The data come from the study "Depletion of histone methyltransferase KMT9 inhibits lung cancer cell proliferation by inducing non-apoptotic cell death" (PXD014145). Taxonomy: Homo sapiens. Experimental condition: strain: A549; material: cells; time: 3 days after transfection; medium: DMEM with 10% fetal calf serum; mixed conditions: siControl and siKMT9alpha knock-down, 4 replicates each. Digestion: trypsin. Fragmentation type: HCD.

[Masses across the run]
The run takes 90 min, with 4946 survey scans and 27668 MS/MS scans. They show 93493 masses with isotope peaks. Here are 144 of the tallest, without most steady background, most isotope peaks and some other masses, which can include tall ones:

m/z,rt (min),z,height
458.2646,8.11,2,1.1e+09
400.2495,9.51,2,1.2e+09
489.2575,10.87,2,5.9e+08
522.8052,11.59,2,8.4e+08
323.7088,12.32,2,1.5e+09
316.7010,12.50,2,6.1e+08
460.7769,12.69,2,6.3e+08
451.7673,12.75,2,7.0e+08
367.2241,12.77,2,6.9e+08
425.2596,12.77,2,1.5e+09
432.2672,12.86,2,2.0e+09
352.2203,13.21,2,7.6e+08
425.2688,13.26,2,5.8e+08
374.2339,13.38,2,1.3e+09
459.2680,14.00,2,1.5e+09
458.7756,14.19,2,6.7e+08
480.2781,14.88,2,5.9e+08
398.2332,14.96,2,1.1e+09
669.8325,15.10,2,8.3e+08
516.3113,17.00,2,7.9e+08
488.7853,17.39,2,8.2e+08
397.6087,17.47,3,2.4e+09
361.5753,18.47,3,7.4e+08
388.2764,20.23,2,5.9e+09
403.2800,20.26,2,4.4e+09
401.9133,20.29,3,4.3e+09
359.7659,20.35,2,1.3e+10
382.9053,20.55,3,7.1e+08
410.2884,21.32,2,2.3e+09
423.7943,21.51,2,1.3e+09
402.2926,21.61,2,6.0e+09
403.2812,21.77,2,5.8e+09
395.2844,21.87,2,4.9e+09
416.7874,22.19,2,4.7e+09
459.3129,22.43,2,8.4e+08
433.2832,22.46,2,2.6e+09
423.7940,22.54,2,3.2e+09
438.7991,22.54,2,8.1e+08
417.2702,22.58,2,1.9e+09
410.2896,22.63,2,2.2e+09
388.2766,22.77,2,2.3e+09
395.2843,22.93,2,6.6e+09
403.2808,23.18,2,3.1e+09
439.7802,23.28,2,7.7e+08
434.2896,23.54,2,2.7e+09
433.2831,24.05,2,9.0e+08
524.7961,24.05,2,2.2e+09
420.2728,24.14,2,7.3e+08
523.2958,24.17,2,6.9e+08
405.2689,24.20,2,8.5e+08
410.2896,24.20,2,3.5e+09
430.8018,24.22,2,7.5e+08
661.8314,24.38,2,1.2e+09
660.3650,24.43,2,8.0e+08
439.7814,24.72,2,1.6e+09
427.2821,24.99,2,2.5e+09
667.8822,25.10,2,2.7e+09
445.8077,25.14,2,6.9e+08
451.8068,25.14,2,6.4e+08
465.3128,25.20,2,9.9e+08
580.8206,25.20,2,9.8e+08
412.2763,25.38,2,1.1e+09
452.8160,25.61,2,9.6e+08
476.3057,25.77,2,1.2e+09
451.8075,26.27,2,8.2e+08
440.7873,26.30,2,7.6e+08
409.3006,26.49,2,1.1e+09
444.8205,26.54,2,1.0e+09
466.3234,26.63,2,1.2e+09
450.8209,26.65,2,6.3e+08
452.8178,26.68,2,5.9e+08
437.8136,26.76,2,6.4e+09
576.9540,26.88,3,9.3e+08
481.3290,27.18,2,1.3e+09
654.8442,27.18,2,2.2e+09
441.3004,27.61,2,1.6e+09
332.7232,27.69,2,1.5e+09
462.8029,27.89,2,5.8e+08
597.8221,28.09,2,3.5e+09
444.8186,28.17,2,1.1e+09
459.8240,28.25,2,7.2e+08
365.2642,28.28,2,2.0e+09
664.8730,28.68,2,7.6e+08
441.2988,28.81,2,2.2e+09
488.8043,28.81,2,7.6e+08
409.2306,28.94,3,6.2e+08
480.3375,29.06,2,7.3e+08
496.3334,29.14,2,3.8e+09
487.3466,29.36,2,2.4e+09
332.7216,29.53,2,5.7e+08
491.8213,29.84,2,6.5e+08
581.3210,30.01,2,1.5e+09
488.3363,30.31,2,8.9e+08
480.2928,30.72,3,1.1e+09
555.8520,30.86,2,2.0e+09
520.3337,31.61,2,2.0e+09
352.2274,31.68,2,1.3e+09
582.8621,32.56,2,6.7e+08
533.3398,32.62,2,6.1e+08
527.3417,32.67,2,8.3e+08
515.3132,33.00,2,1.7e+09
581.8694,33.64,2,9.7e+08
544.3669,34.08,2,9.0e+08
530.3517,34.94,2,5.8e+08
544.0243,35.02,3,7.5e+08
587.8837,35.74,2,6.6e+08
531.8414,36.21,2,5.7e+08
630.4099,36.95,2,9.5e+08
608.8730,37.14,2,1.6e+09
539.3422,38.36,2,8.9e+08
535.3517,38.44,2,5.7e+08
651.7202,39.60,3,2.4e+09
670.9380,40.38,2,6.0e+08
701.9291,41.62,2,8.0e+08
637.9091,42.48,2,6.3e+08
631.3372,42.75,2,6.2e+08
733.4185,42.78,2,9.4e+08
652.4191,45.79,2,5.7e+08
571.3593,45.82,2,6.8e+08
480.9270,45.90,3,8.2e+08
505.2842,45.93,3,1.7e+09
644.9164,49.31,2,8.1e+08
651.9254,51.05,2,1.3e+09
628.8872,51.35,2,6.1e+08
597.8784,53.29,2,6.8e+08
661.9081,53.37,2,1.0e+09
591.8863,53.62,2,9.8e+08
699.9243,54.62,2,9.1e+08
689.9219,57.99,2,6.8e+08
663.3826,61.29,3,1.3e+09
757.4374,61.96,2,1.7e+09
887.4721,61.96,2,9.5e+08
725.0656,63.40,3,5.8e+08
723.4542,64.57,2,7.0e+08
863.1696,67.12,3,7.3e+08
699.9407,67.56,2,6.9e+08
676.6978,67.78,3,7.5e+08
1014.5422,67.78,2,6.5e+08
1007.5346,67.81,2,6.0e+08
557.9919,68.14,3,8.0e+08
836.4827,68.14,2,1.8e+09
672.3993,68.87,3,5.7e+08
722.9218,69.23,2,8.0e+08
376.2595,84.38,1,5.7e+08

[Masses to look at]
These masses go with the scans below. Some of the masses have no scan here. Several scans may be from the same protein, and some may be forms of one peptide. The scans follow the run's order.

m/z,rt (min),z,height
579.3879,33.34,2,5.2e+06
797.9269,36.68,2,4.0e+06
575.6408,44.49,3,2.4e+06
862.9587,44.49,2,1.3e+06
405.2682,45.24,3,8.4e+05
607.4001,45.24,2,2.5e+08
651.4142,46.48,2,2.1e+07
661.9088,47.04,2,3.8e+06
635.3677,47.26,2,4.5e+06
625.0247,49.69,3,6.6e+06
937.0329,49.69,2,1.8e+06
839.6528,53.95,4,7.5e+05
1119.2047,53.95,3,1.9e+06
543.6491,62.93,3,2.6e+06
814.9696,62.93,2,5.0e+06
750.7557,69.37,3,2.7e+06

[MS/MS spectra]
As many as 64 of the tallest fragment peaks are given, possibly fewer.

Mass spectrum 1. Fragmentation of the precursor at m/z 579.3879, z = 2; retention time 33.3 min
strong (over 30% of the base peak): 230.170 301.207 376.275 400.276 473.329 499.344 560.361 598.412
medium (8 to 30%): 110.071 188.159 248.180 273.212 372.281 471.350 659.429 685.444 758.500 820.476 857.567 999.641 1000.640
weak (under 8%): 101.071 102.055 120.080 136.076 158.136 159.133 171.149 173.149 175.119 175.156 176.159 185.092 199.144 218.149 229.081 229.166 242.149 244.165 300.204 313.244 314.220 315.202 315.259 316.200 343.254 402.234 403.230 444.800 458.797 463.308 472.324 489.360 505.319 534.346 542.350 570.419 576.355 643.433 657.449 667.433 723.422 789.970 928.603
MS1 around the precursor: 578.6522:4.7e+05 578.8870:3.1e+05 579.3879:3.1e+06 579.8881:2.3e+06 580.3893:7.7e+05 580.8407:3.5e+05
Best hit: [TMT6plex]-AVVVSPK[TMT6plex] [high]
Source protein: Cyclin-K (CCNK, O75909) (or a close relative)
Ions assigned: 171.15 is int(VV-CO) | 185.09 is int(SP) | 199.14 is int(VV) | 230.17 is tag ion | 273.21 is a1 | 301.21 is b1 | 372.28 is a2 | 376.28 is y1 | 400.28 is b2 | 471.35 is a3 | 473.33 is y2 | 499.34 is b3 | 542.35 is y3-H2O | 560.36 is y3 | 570.42 is a4 | 598.41 is b4 | 657.45 is a5 | 659.43 is y4 | 667.43 is b5-H2O | 685.44 is b5 | 758.50 is y5 | 857.57 is y6

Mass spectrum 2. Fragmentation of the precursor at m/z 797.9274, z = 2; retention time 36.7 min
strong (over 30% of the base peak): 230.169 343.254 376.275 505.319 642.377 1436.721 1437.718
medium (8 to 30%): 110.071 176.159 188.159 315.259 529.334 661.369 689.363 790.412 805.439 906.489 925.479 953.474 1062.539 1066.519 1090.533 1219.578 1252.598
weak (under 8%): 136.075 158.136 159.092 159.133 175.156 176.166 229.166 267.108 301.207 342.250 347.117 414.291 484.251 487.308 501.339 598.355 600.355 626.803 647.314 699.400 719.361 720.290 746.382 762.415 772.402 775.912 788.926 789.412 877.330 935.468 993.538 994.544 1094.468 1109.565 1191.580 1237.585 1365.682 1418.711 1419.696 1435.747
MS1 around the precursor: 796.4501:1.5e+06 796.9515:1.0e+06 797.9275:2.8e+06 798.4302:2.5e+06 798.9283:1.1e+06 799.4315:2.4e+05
Best hit: [TMT6plex]-LWC[Carbamidomethyl]TYHEK[TMT6plex] [high]
Source protein: Aldo-keto reductase family 1 member B1 (AKR1B1, P15121)
Ions assigned: 110.07 is imm(H) | 136.08 is imm(Y) | 159.09 is imm(W) | 230.17 is tag ion | 267.11 is int(HE) | 315.26 is a1 | 343.25 is b1 | 347.12 is int(WC[Carbamidomethyl]) | 376.28 is y1 | 487.31 is y2-H2O | 501.34 is a2 | 505.32 is y2 | 529.33 is b2 | 626.80 is y7++ | 642.38 is y3 | 661.37 is a3 | 689.36 is b3 | 762.42 is a4 | 772.40 is b4-H2O | 788.93 is parent-H2O++ | 789.41 is parent-NH3++ | 790.41 is b4 | 805.44 is y4 | 906.49 is y5 | 925.48 is a5 | 935.47 is b5-H2O | 953.47 is b5 | 1062.54 is a6 | 1066.52 is y6 | 1090.53 is b6 | 1191.58 is a7 | 1219.58 is b7 | 1252.60 is y7

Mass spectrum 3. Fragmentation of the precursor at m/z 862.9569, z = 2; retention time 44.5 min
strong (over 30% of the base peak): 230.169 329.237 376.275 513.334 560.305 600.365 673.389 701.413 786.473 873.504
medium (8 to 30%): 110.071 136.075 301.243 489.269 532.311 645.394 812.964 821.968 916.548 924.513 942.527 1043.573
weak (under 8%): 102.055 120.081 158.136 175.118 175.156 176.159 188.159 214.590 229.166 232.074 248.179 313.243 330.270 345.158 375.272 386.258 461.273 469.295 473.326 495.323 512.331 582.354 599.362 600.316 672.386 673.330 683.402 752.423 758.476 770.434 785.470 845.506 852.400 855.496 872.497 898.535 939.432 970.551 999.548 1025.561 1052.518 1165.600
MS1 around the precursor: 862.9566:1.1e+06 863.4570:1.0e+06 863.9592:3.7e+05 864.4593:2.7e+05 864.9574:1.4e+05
Best hit: [TMT6plex]-VC[Carbamidomethyl]ALLSC[Trioxidation]TSHK[TMT6plex] [fairly high]
Source protein: Aldo-keto reductase family 1 member B1 (AKR1B1, P15121)
Ions assigned: 110.07 is imm(H) | 230.17 is tag ion | 232.07 is int(C[Carbamidomethyl]A) | 301.24 is a1 | 329.24 is b1 | 345.16 is int(C[Carbamidomethyl]AL) | 376.28 is y1 | 461.27 is a2 | 489.27 is b2 | 495.32 is y2-H2O | 513.33 is y2 | 532.31 is a3 | 560.31 is b3 | 582.35 is y3-H2O | 600.37 is y3 | 645.39 is a4 | 673.39 is b4 | 683.40 is y4-H2O | 701.41 is y4 | 758.48 is a5 | 786.47 is b5 | 845.51 is a6 | 852.40 is y5 | 855.50 is b6-H2O | 873.50 is b6 | 939.43 is y6 | 1052.52 is y7 | 1165.60 is y8

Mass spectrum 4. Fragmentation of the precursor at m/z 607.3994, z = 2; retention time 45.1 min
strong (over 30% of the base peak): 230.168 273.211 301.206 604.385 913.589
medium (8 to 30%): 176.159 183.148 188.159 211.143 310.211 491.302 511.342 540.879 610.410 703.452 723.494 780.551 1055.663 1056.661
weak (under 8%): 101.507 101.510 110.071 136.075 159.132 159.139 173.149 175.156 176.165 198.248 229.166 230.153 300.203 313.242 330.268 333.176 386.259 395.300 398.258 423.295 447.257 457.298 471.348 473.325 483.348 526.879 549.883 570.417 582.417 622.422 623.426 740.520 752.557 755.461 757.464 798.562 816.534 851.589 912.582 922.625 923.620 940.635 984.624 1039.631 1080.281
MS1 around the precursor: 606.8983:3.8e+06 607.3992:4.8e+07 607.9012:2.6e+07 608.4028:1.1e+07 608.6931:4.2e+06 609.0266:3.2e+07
Best hit: [TMT6plex]-APLVLK[TMT6plex]D [high]
Source protein: Parkinson disease protein 7 (PARK7, Q99497)
Ions assigned: 183.15 is int(PL-CO) | 211.14 is int(PL) | 230.17 is tag ion | 273.21 is a1 | 301.21 is b1 | 310.21 is int(PLV) | 398.26 is b2 | 423.30 is int(PLVL) | 457.30 is y6++ | 471.35 is int(LK[TMT6plex]) | 483.35 is a3 | 491.30 is y2 | 511.34 is b3 | 540.88 is b6++ | 570.42 is int(VLK[TMT6plex]) | 582.42 is a4 | 604.39 is y3 | 610.41 is b4 | 703.45 is y4 | 723.49 is b5 | 780.55 is int(PLVLK[TMT6plex]) | 816.53 is y5 | 913.59 is y6

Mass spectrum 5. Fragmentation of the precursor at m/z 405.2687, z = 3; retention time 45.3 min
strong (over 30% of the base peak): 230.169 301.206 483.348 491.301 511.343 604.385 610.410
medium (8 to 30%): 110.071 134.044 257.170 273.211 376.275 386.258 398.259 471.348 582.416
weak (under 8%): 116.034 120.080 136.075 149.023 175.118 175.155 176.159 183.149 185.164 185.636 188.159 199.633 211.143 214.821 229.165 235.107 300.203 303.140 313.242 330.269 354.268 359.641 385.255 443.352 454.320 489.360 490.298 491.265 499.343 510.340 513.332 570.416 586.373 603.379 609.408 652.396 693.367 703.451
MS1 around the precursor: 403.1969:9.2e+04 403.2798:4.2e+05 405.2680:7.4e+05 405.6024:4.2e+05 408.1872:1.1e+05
Same neutral mass as scan 4, at another charge and at about the same time. Shared peaks include scan 4's b1, b2, b3, b4, y2, y3 and y4.
Best hit: [TMT6plex]-APLVLK[TMT6plex]D [high]
Source protein: Parkinson disease protein 7 (PARK7, Q99497)
Ions assigned: 116.03 is y1-H2O | 134.04 is y1 | 183.15 is int(PL-CO) | 211.14 is int(PL) | 230.17 is tag ion | 273.21 is a1 | 301.21 is b1 | 398.26 is b2 | 443.35 is int(LK[TMT6plex]-CO) | 471.35 is int(LK[TMT6plex]) | 483.35 is a3 | 491.30 is y2 | 511.34 is b3 | 570.42 is int(VLK[TMT6plex]) | 582.42 is a4 | 586.37 is y3-H2O | 604.39 is y3 | 610.41 is b4 | 703.45 is y4

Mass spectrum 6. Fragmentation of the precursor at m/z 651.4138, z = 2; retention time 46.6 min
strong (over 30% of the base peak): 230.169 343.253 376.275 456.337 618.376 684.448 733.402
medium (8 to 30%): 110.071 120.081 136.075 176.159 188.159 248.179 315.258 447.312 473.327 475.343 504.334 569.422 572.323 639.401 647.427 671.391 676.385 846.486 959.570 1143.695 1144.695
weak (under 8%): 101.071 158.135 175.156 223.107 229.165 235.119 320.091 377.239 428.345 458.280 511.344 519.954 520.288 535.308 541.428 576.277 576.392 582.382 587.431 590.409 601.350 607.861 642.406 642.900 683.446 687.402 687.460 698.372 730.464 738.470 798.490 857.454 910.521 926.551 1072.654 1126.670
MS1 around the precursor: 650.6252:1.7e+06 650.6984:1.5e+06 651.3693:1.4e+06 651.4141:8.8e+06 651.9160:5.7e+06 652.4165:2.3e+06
Best hit: [TMT6plex]-LLLN[Deamidated]NGAK[TMT6plex] [high]
Source protein: Aldo-keto reductase family 1 member B1 (AKR1B1, P15121)
Ions assigned: 230.17 is tag ion | 315.26 is a1 | 343.25 is b1 | 376.28 is y1 | 428.35 is a2 | 447.31 is y2 | 456.34 is b2 | 504.33 is y3 | 541.43 is a3 | 569.42 is b3 | 601.35 is y4-NH3 | 618.38 is y4 | 642.41 is parent-H2O++ | 642.90 is parent-NH3++ | 684.45 is b4 | 733.40 is y5 | 798.49 is b5 | 846.49 is y6 | 926.55 is b7 | 959.57 is y7

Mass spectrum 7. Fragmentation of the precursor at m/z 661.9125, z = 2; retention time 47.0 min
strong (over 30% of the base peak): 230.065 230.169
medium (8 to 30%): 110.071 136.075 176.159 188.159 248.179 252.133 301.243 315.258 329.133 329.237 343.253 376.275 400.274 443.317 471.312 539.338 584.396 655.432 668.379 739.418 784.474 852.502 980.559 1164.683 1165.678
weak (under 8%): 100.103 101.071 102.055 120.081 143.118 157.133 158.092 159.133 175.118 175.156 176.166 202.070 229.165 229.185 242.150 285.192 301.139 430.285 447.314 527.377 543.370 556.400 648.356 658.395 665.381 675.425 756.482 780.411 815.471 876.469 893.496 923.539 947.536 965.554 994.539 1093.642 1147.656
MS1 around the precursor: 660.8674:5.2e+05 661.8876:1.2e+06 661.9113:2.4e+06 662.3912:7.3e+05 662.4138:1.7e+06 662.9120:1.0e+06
Best hit: [TMT6plex]-LGAIAEYK[TMT6plex] [fairly high]
Source protein: Structural maintenance of chromosomes protein 4 (SMC4, Q9NTJ3)
Ions assigned: 102.06 is imm(E) | 136.08 is imm(Y) | 230.17 is tag ion | 242.15 is int(GAI) | 315.26 is a1 | 343.25 is b1 | 376.28 is y1 | 400.27 is b2 | 443.32 is a3 | 471.31 is b3 | 539.34 is y2 | 556.40 is a4 | 584.40 is b4 | 655.43 is b5 | 668.38 is y3 | 739.42 is y4 | 756.48 is a6 | 784.47 is b6 | 852.50 is y5 | 923.54 is y6 | 947.54 is b7 | 980.56 is y7

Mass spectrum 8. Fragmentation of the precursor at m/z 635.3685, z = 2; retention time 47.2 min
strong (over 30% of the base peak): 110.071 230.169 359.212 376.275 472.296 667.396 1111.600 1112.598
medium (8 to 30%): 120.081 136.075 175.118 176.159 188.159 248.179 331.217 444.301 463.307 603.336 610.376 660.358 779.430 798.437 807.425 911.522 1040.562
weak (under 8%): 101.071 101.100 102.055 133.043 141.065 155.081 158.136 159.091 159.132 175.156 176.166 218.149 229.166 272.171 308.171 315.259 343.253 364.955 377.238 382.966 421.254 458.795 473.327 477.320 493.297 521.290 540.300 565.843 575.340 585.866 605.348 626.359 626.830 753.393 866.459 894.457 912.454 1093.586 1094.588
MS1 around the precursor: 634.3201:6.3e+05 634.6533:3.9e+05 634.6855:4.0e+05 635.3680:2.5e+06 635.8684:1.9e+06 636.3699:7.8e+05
Best hit: [TMT6plex]-ELMGFSK[TMT6plex] [high]
Source protein: Structural maintenance of chromosomes protein 4 (SMC4, Q9NTJ3)
Ions assigned: 102.06 is imm(E) | 120.08 is imm(F) | 230.17 is tag ion | 331.22 is a1 | 359.21 is b1 | 376.28 is y1 | 444.30 is a2 | 463.31 is y2 | 472.30 is b2 | 575.34 is a3 | 603.34 is b3 | 610.38 is y3 | 626.36 is parent-H2O++ | 660.36 is b4 | 667.40 is y4 | 779.43 is a5 | 798.44 is y5 | 807.43 is b5 | 866.46 is a6 | 894.46 is b6 | 911.52 is y6

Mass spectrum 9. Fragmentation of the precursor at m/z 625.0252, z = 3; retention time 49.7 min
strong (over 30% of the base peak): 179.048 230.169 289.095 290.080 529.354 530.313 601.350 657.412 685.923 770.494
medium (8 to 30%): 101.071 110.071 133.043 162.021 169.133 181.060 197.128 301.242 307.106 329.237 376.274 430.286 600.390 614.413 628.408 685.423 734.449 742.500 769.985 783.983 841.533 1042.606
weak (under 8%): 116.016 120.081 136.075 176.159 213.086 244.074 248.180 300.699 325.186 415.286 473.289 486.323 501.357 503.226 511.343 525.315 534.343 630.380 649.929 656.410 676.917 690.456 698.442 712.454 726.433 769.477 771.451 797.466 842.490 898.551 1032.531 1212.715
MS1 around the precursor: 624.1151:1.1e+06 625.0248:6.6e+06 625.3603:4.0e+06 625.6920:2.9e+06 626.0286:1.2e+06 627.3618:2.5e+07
Best hit: [TMT6plex]-VTVAGLAGK[TMT6plex]DPVQC[Carbamidomethyl] [high]
Source protein: Parkinson disease protein 7 (PARK7, Q99497)
Ions assigned: 101.07 is imm(Q) | 133.04 is imm(C(cam)) | 169.13 is int(PV-CO) | 179.05 is y1 | 197.13 is int(PV) | 213.09 is int(DP) | 230.17 is tag ion | 289.10 is y2-H2O | 290.08 is y2-NH3 | 301.24 is a1 | 307.11 is y2 | 325.19 is int(PVQ) | 329.24 is b1 | 415.29 is int(GK[TMT6plex]) | 430.29 is b2 | 473.29 is int(K[TMT6plex]D) | 486.32 is int(AGK[TMT6plex]) | 501.36 is a3 | 503.23 is y4 | 511.34 is b3-H2O | 529.35 is b3 | 530.31 is int(GK[TMT6plex]D) | 600.39 is b4 | 601.35 is int(AGK[TMT6plex]D) | 628.41 is b9++ | 657.41 is b5 | 676.92 is b10-H2O++ | 685.92 is b10++ | 734.45 is b11++ | 742.50 is a6 | 770.49 is b6 | 783.98 is b12++ | 841.53 is b7 | 898.55 is b8 | 1032.53 is y7

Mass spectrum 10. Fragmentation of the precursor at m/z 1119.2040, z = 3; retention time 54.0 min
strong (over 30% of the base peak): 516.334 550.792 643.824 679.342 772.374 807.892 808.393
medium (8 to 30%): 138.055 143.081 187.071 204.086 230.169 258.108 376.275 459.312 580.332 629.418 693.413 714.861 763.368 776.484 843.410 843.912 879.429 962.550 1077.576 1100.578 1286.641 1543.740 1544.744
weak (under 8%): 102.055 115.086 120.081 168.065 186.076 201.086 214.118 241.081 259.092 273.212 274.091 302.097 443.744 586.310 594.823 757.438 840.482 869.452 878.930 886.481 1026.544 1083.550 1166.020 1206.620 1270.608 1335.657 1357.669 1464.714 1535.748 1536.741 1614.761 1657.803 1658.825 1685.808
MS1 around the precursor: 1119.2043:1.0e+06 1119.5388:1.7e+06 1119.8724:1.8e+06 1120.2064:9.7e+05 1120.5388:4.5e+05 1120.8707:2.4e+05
Best hit: [TMT6plex]-LREEEVDADAADAAAAEEEDGEFLGM[Oxidation]K[TMT6plex] [high]
Source protein: Protein YIPF3 (YIPF3, Q9GZM5)
Ions assigned: 102.06 is imm(E) | 115.09 is int(AA-CO) | 120.08 is imm(F) | 143.08 is int(AA) | 187.07 is int(DA) | 201.09 is int(AE) | 214.12 is int(AAA) | 230.17 is tag ion | 241.08 is int(EE-H2O) | 258.11 is int(ADA) | 259.09 is int(EE) | 302.10 is int(DAD) | 376.28 is y1 | 443.74 is b5++ | 459.31 is y2-CH4SO | 516.33 is y3-CH4SO | 550.79 is b7++ | 580.33 is y3 | 586.31 is b8++ | 629.42 is y4-CH4SO | 643.82 is b9++ | 679.34 is b10++ | 693.41 is y4 | 714.86 is b11++ | 757.44 is b4 | 763.37 is b12-H2O++ | 772.37 is b12++ | 776.48 is y5-CH4SO | 807.89 is b13++ | 808.39 is b13++ 13C | 840.48 is y5 | 843.41 is b14++ | 843.91 is b14++ 13C | 869.45 is b5-NH3 | 878.93 is b15++ | 879.43 is b15++ 13C | 886.48 is b5 | 962.55 is y7-CH4SO | 1026.54 is y7 | 1077.58 is y8-CH4SO | 1083.55 is b7-NH3 | 1100.58 is b7 | 1206.62 is y9-CH4SO | 1270.61 is y9 | 1286.64 is b9 | 1335.66 is y10-CH4SO | 1357.67 is b10 | 1535.75 is y12-CH4SO | 1536.74 is y12-CH4SO 13C | 1543.74 is b12 | 1544.74 is b12 13C | 1685.81 is b14

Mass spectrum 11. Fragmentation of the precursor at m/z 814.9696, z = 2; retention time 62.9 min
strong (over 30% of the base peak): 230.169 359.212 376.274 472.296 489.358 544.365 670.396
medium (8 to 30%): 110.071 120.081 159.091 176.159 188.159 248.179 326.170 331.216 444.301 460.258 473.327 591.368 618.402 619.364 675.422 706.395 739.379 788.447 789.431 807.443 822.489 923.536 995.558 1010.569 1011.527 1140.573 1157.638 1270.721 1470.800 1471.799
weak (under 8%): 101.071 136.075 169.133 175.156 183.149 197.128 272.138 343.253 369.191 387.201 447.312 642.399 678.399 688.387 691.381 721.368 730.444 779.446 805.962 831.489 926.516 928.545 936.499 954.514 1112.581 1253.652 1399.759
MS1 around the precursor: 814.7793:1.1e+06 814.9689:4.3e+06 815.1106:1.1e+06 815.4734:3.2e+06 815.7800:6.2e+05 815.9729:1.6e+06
Best hit: [TMT6plex]-ELFSTFGELK[TMT6plex] [high]
Source protein: Probable RNA-binding protein 19 (RBM19, Q9Y4C8)
Ions assigned: 120.08 is imm(F) | 230.17 is tag ion | 331.22 is a1 | 359.21 is b1 | 376.27 is y1 | 444.30 is a2 | 472.30 is b2 | 489.36 is y2 | 591.37 is a3 | 618.40 is y3 | 619.36 is b3 | 675.42 is y4 | 678.40 is a4 | 688.39 is b4-H2O | 706.40 is b4 | 779.45 is a5 | 789.43 is b5-H2O | 805.96 is parent-H2O++ | 807.44 is b5 | 822.49 is y5 | 923.54 is y6 | 926.52 is a6 | 936.50 is b6-H2O | 954.51 is b6 | 1010.57 is y7 | 1011.53 is b7 | 1112.58 is a8 | 1140.57 is b8 | 1157.64 is y8 | 1253.65 is b9 | 1270.72 is y9

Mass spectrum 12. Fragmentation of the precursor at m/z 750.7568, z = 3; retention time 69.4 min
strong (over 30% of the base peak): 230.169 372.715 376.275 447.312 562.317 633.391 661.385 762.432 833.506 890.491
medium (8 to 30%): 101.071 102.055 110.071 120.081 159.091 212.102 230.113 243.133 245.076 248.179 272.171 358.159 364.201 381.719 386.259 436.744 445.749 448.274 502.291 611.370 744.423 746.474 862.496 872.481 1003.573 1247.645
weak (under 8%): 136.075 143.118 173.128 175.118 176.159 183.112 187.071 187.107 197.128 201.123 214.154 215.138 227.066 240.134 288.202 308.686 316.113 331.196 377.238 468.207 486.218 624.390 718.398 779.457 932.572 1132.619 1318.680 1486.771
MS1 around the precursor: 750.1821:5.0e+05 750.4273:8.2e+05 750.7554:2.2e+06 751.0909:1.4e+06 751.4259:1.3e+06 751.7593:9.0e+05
Best hit: [TMT6plex]-FANVTQIEDAVSLWAK[TMT6plex] [high]
Source protein: Splicing factor 3A subunit 3 (SF3A3, Q12874)
Ions assigned: 101.07 is imm(Q) | 102.06 is imm(E) | 120.08 is imm(F) | 159.09 is imm(W) | 173.13 is int(VT-CO) | 183.11 is int(VT-H2O) | 187.07 is int(DA) | 187.11 is int(VS) | 201.12 is int(VT) | 212.10 is int(TQ-H2O) | 215.14 is int(IE-CO) | 227.07 is int(ED-H2O) | 230.11 is int(TQ) | 230.17 is tag ion | 243.13 is int(IE) | 245.08 is int(ED) | 308.69 is y3-NH3++ | 316.11 is int(EDA) | 358.16 is int(IED) | 376.28 is y1 | 377.24 is b1 | 447.31 is y2 | 448.27 is b2 | 486.22 is int(QIED) | 562.32 is b3 | 633.39 is y3 | 661.39 is b4 | 744.42 is b5-H2O | 746.47 is y4 | 762.43 is b5 | 833.51 is y5 | 862.50 is a6 | 872.48 is b6-H2O | 890.49 is b6 | 932.57 is y6 | 1003.57 is b7 | 1132.62 is b8 | 1247.65 is b9 | 1318.68 is b10 | 1486.77 is b12-H2O

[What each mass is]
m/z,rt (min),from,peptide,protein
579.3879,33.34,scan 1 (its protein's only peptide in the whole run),[TMT6plex]-AVVVSPK[TMT6plex],CCNK (or a close relative) (rests on one peptide)
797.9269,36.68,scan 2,[TMT6plex]-LWC[Carbamidomethyl]TYHEK[TMT6plex],AKR1B1
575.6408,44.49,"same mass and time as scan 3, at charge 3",[TMT6plex]-VC[Carbamidomethyl]ALLSC[Trioxidation]TSHK[TMT6plex],AKR1B1
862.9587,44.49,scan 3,[TMT6plex]-VC[Carbamidomethyl]ALLSC[Trioxidation]TSHK[TMT6plex],AKR1B1
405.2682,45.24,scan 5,[TMT6plex]-APLVLK[TMT6plex]D,PARK7
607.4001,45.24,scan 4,[TMT6plex]-APLVLK[TMT6plex]D,PARK7
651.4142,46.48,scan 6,[TMT6plex]-LLLN[Deamidated]NGAK[TMT6plex],AKR1B1
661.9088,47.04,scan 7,[TMT6plex]-LGAIAEYK[TMT6plex],SMC4
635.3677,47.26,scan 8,[TMT6plex]-ELMGFSK[TMT6plex],SMC4
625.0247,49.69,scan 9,[TMT6plex]-VTVAGLAGK[TMT6plex]DPVQC[Carbamidomethyl],PARK7
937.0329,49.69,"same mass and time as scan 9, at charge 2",[TMT6plex]-VTVAGLAGK[TMT6plex]DPVQC[Carbamidomethyl],PARK7
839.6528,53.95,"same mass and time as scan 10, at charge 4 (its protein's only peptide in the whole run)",[TMT6plex]-LREEEVDADAADAAAAEEEDGEFLGM[Oxidation]K[TMT6plex],YIPF3 (rests on one peptide)
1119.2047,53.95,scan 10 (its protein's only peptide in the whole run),[TMT6plex]-LREEEVDADAADAAAAEEEDGEFLGM[Oxidation]K[TMT6plex],YIPF3 (rests on one peptide)
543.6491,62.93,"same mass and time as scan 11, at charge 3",[TMT6plex]-ELFSTFGELK[TMT6plex],RBM19
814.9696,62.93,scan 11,[TMT6plex]-ELFSTFGELK[TMT6plex],RBM19
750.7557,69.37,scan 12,[TMT6plex]-FANVTQIEDAVSLWAK[TMT6plex],SF3A3

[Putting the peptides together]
- Scans 2, 3 and 6: 3 peptides of Aldo-keto reductase family 1 member B1 (AKR1B1, P15121). These scans cover residues 5-12, 79-86 and 298-308 of its 316 residues.
- Scans 4, 5 and 9: 2 peptides of Parkinson disease protein 7 (PARK7, Q99497). These scans cover residues 33-46 and 183-189 of its 189 residues.
- Scans 7 and 8: 2 peptides of Structural maintenance of chromosomes protein 4 (SMC4, Q9NTJ3). These scans cover residues 484-490 and 1090-1097 of its 1288 residues.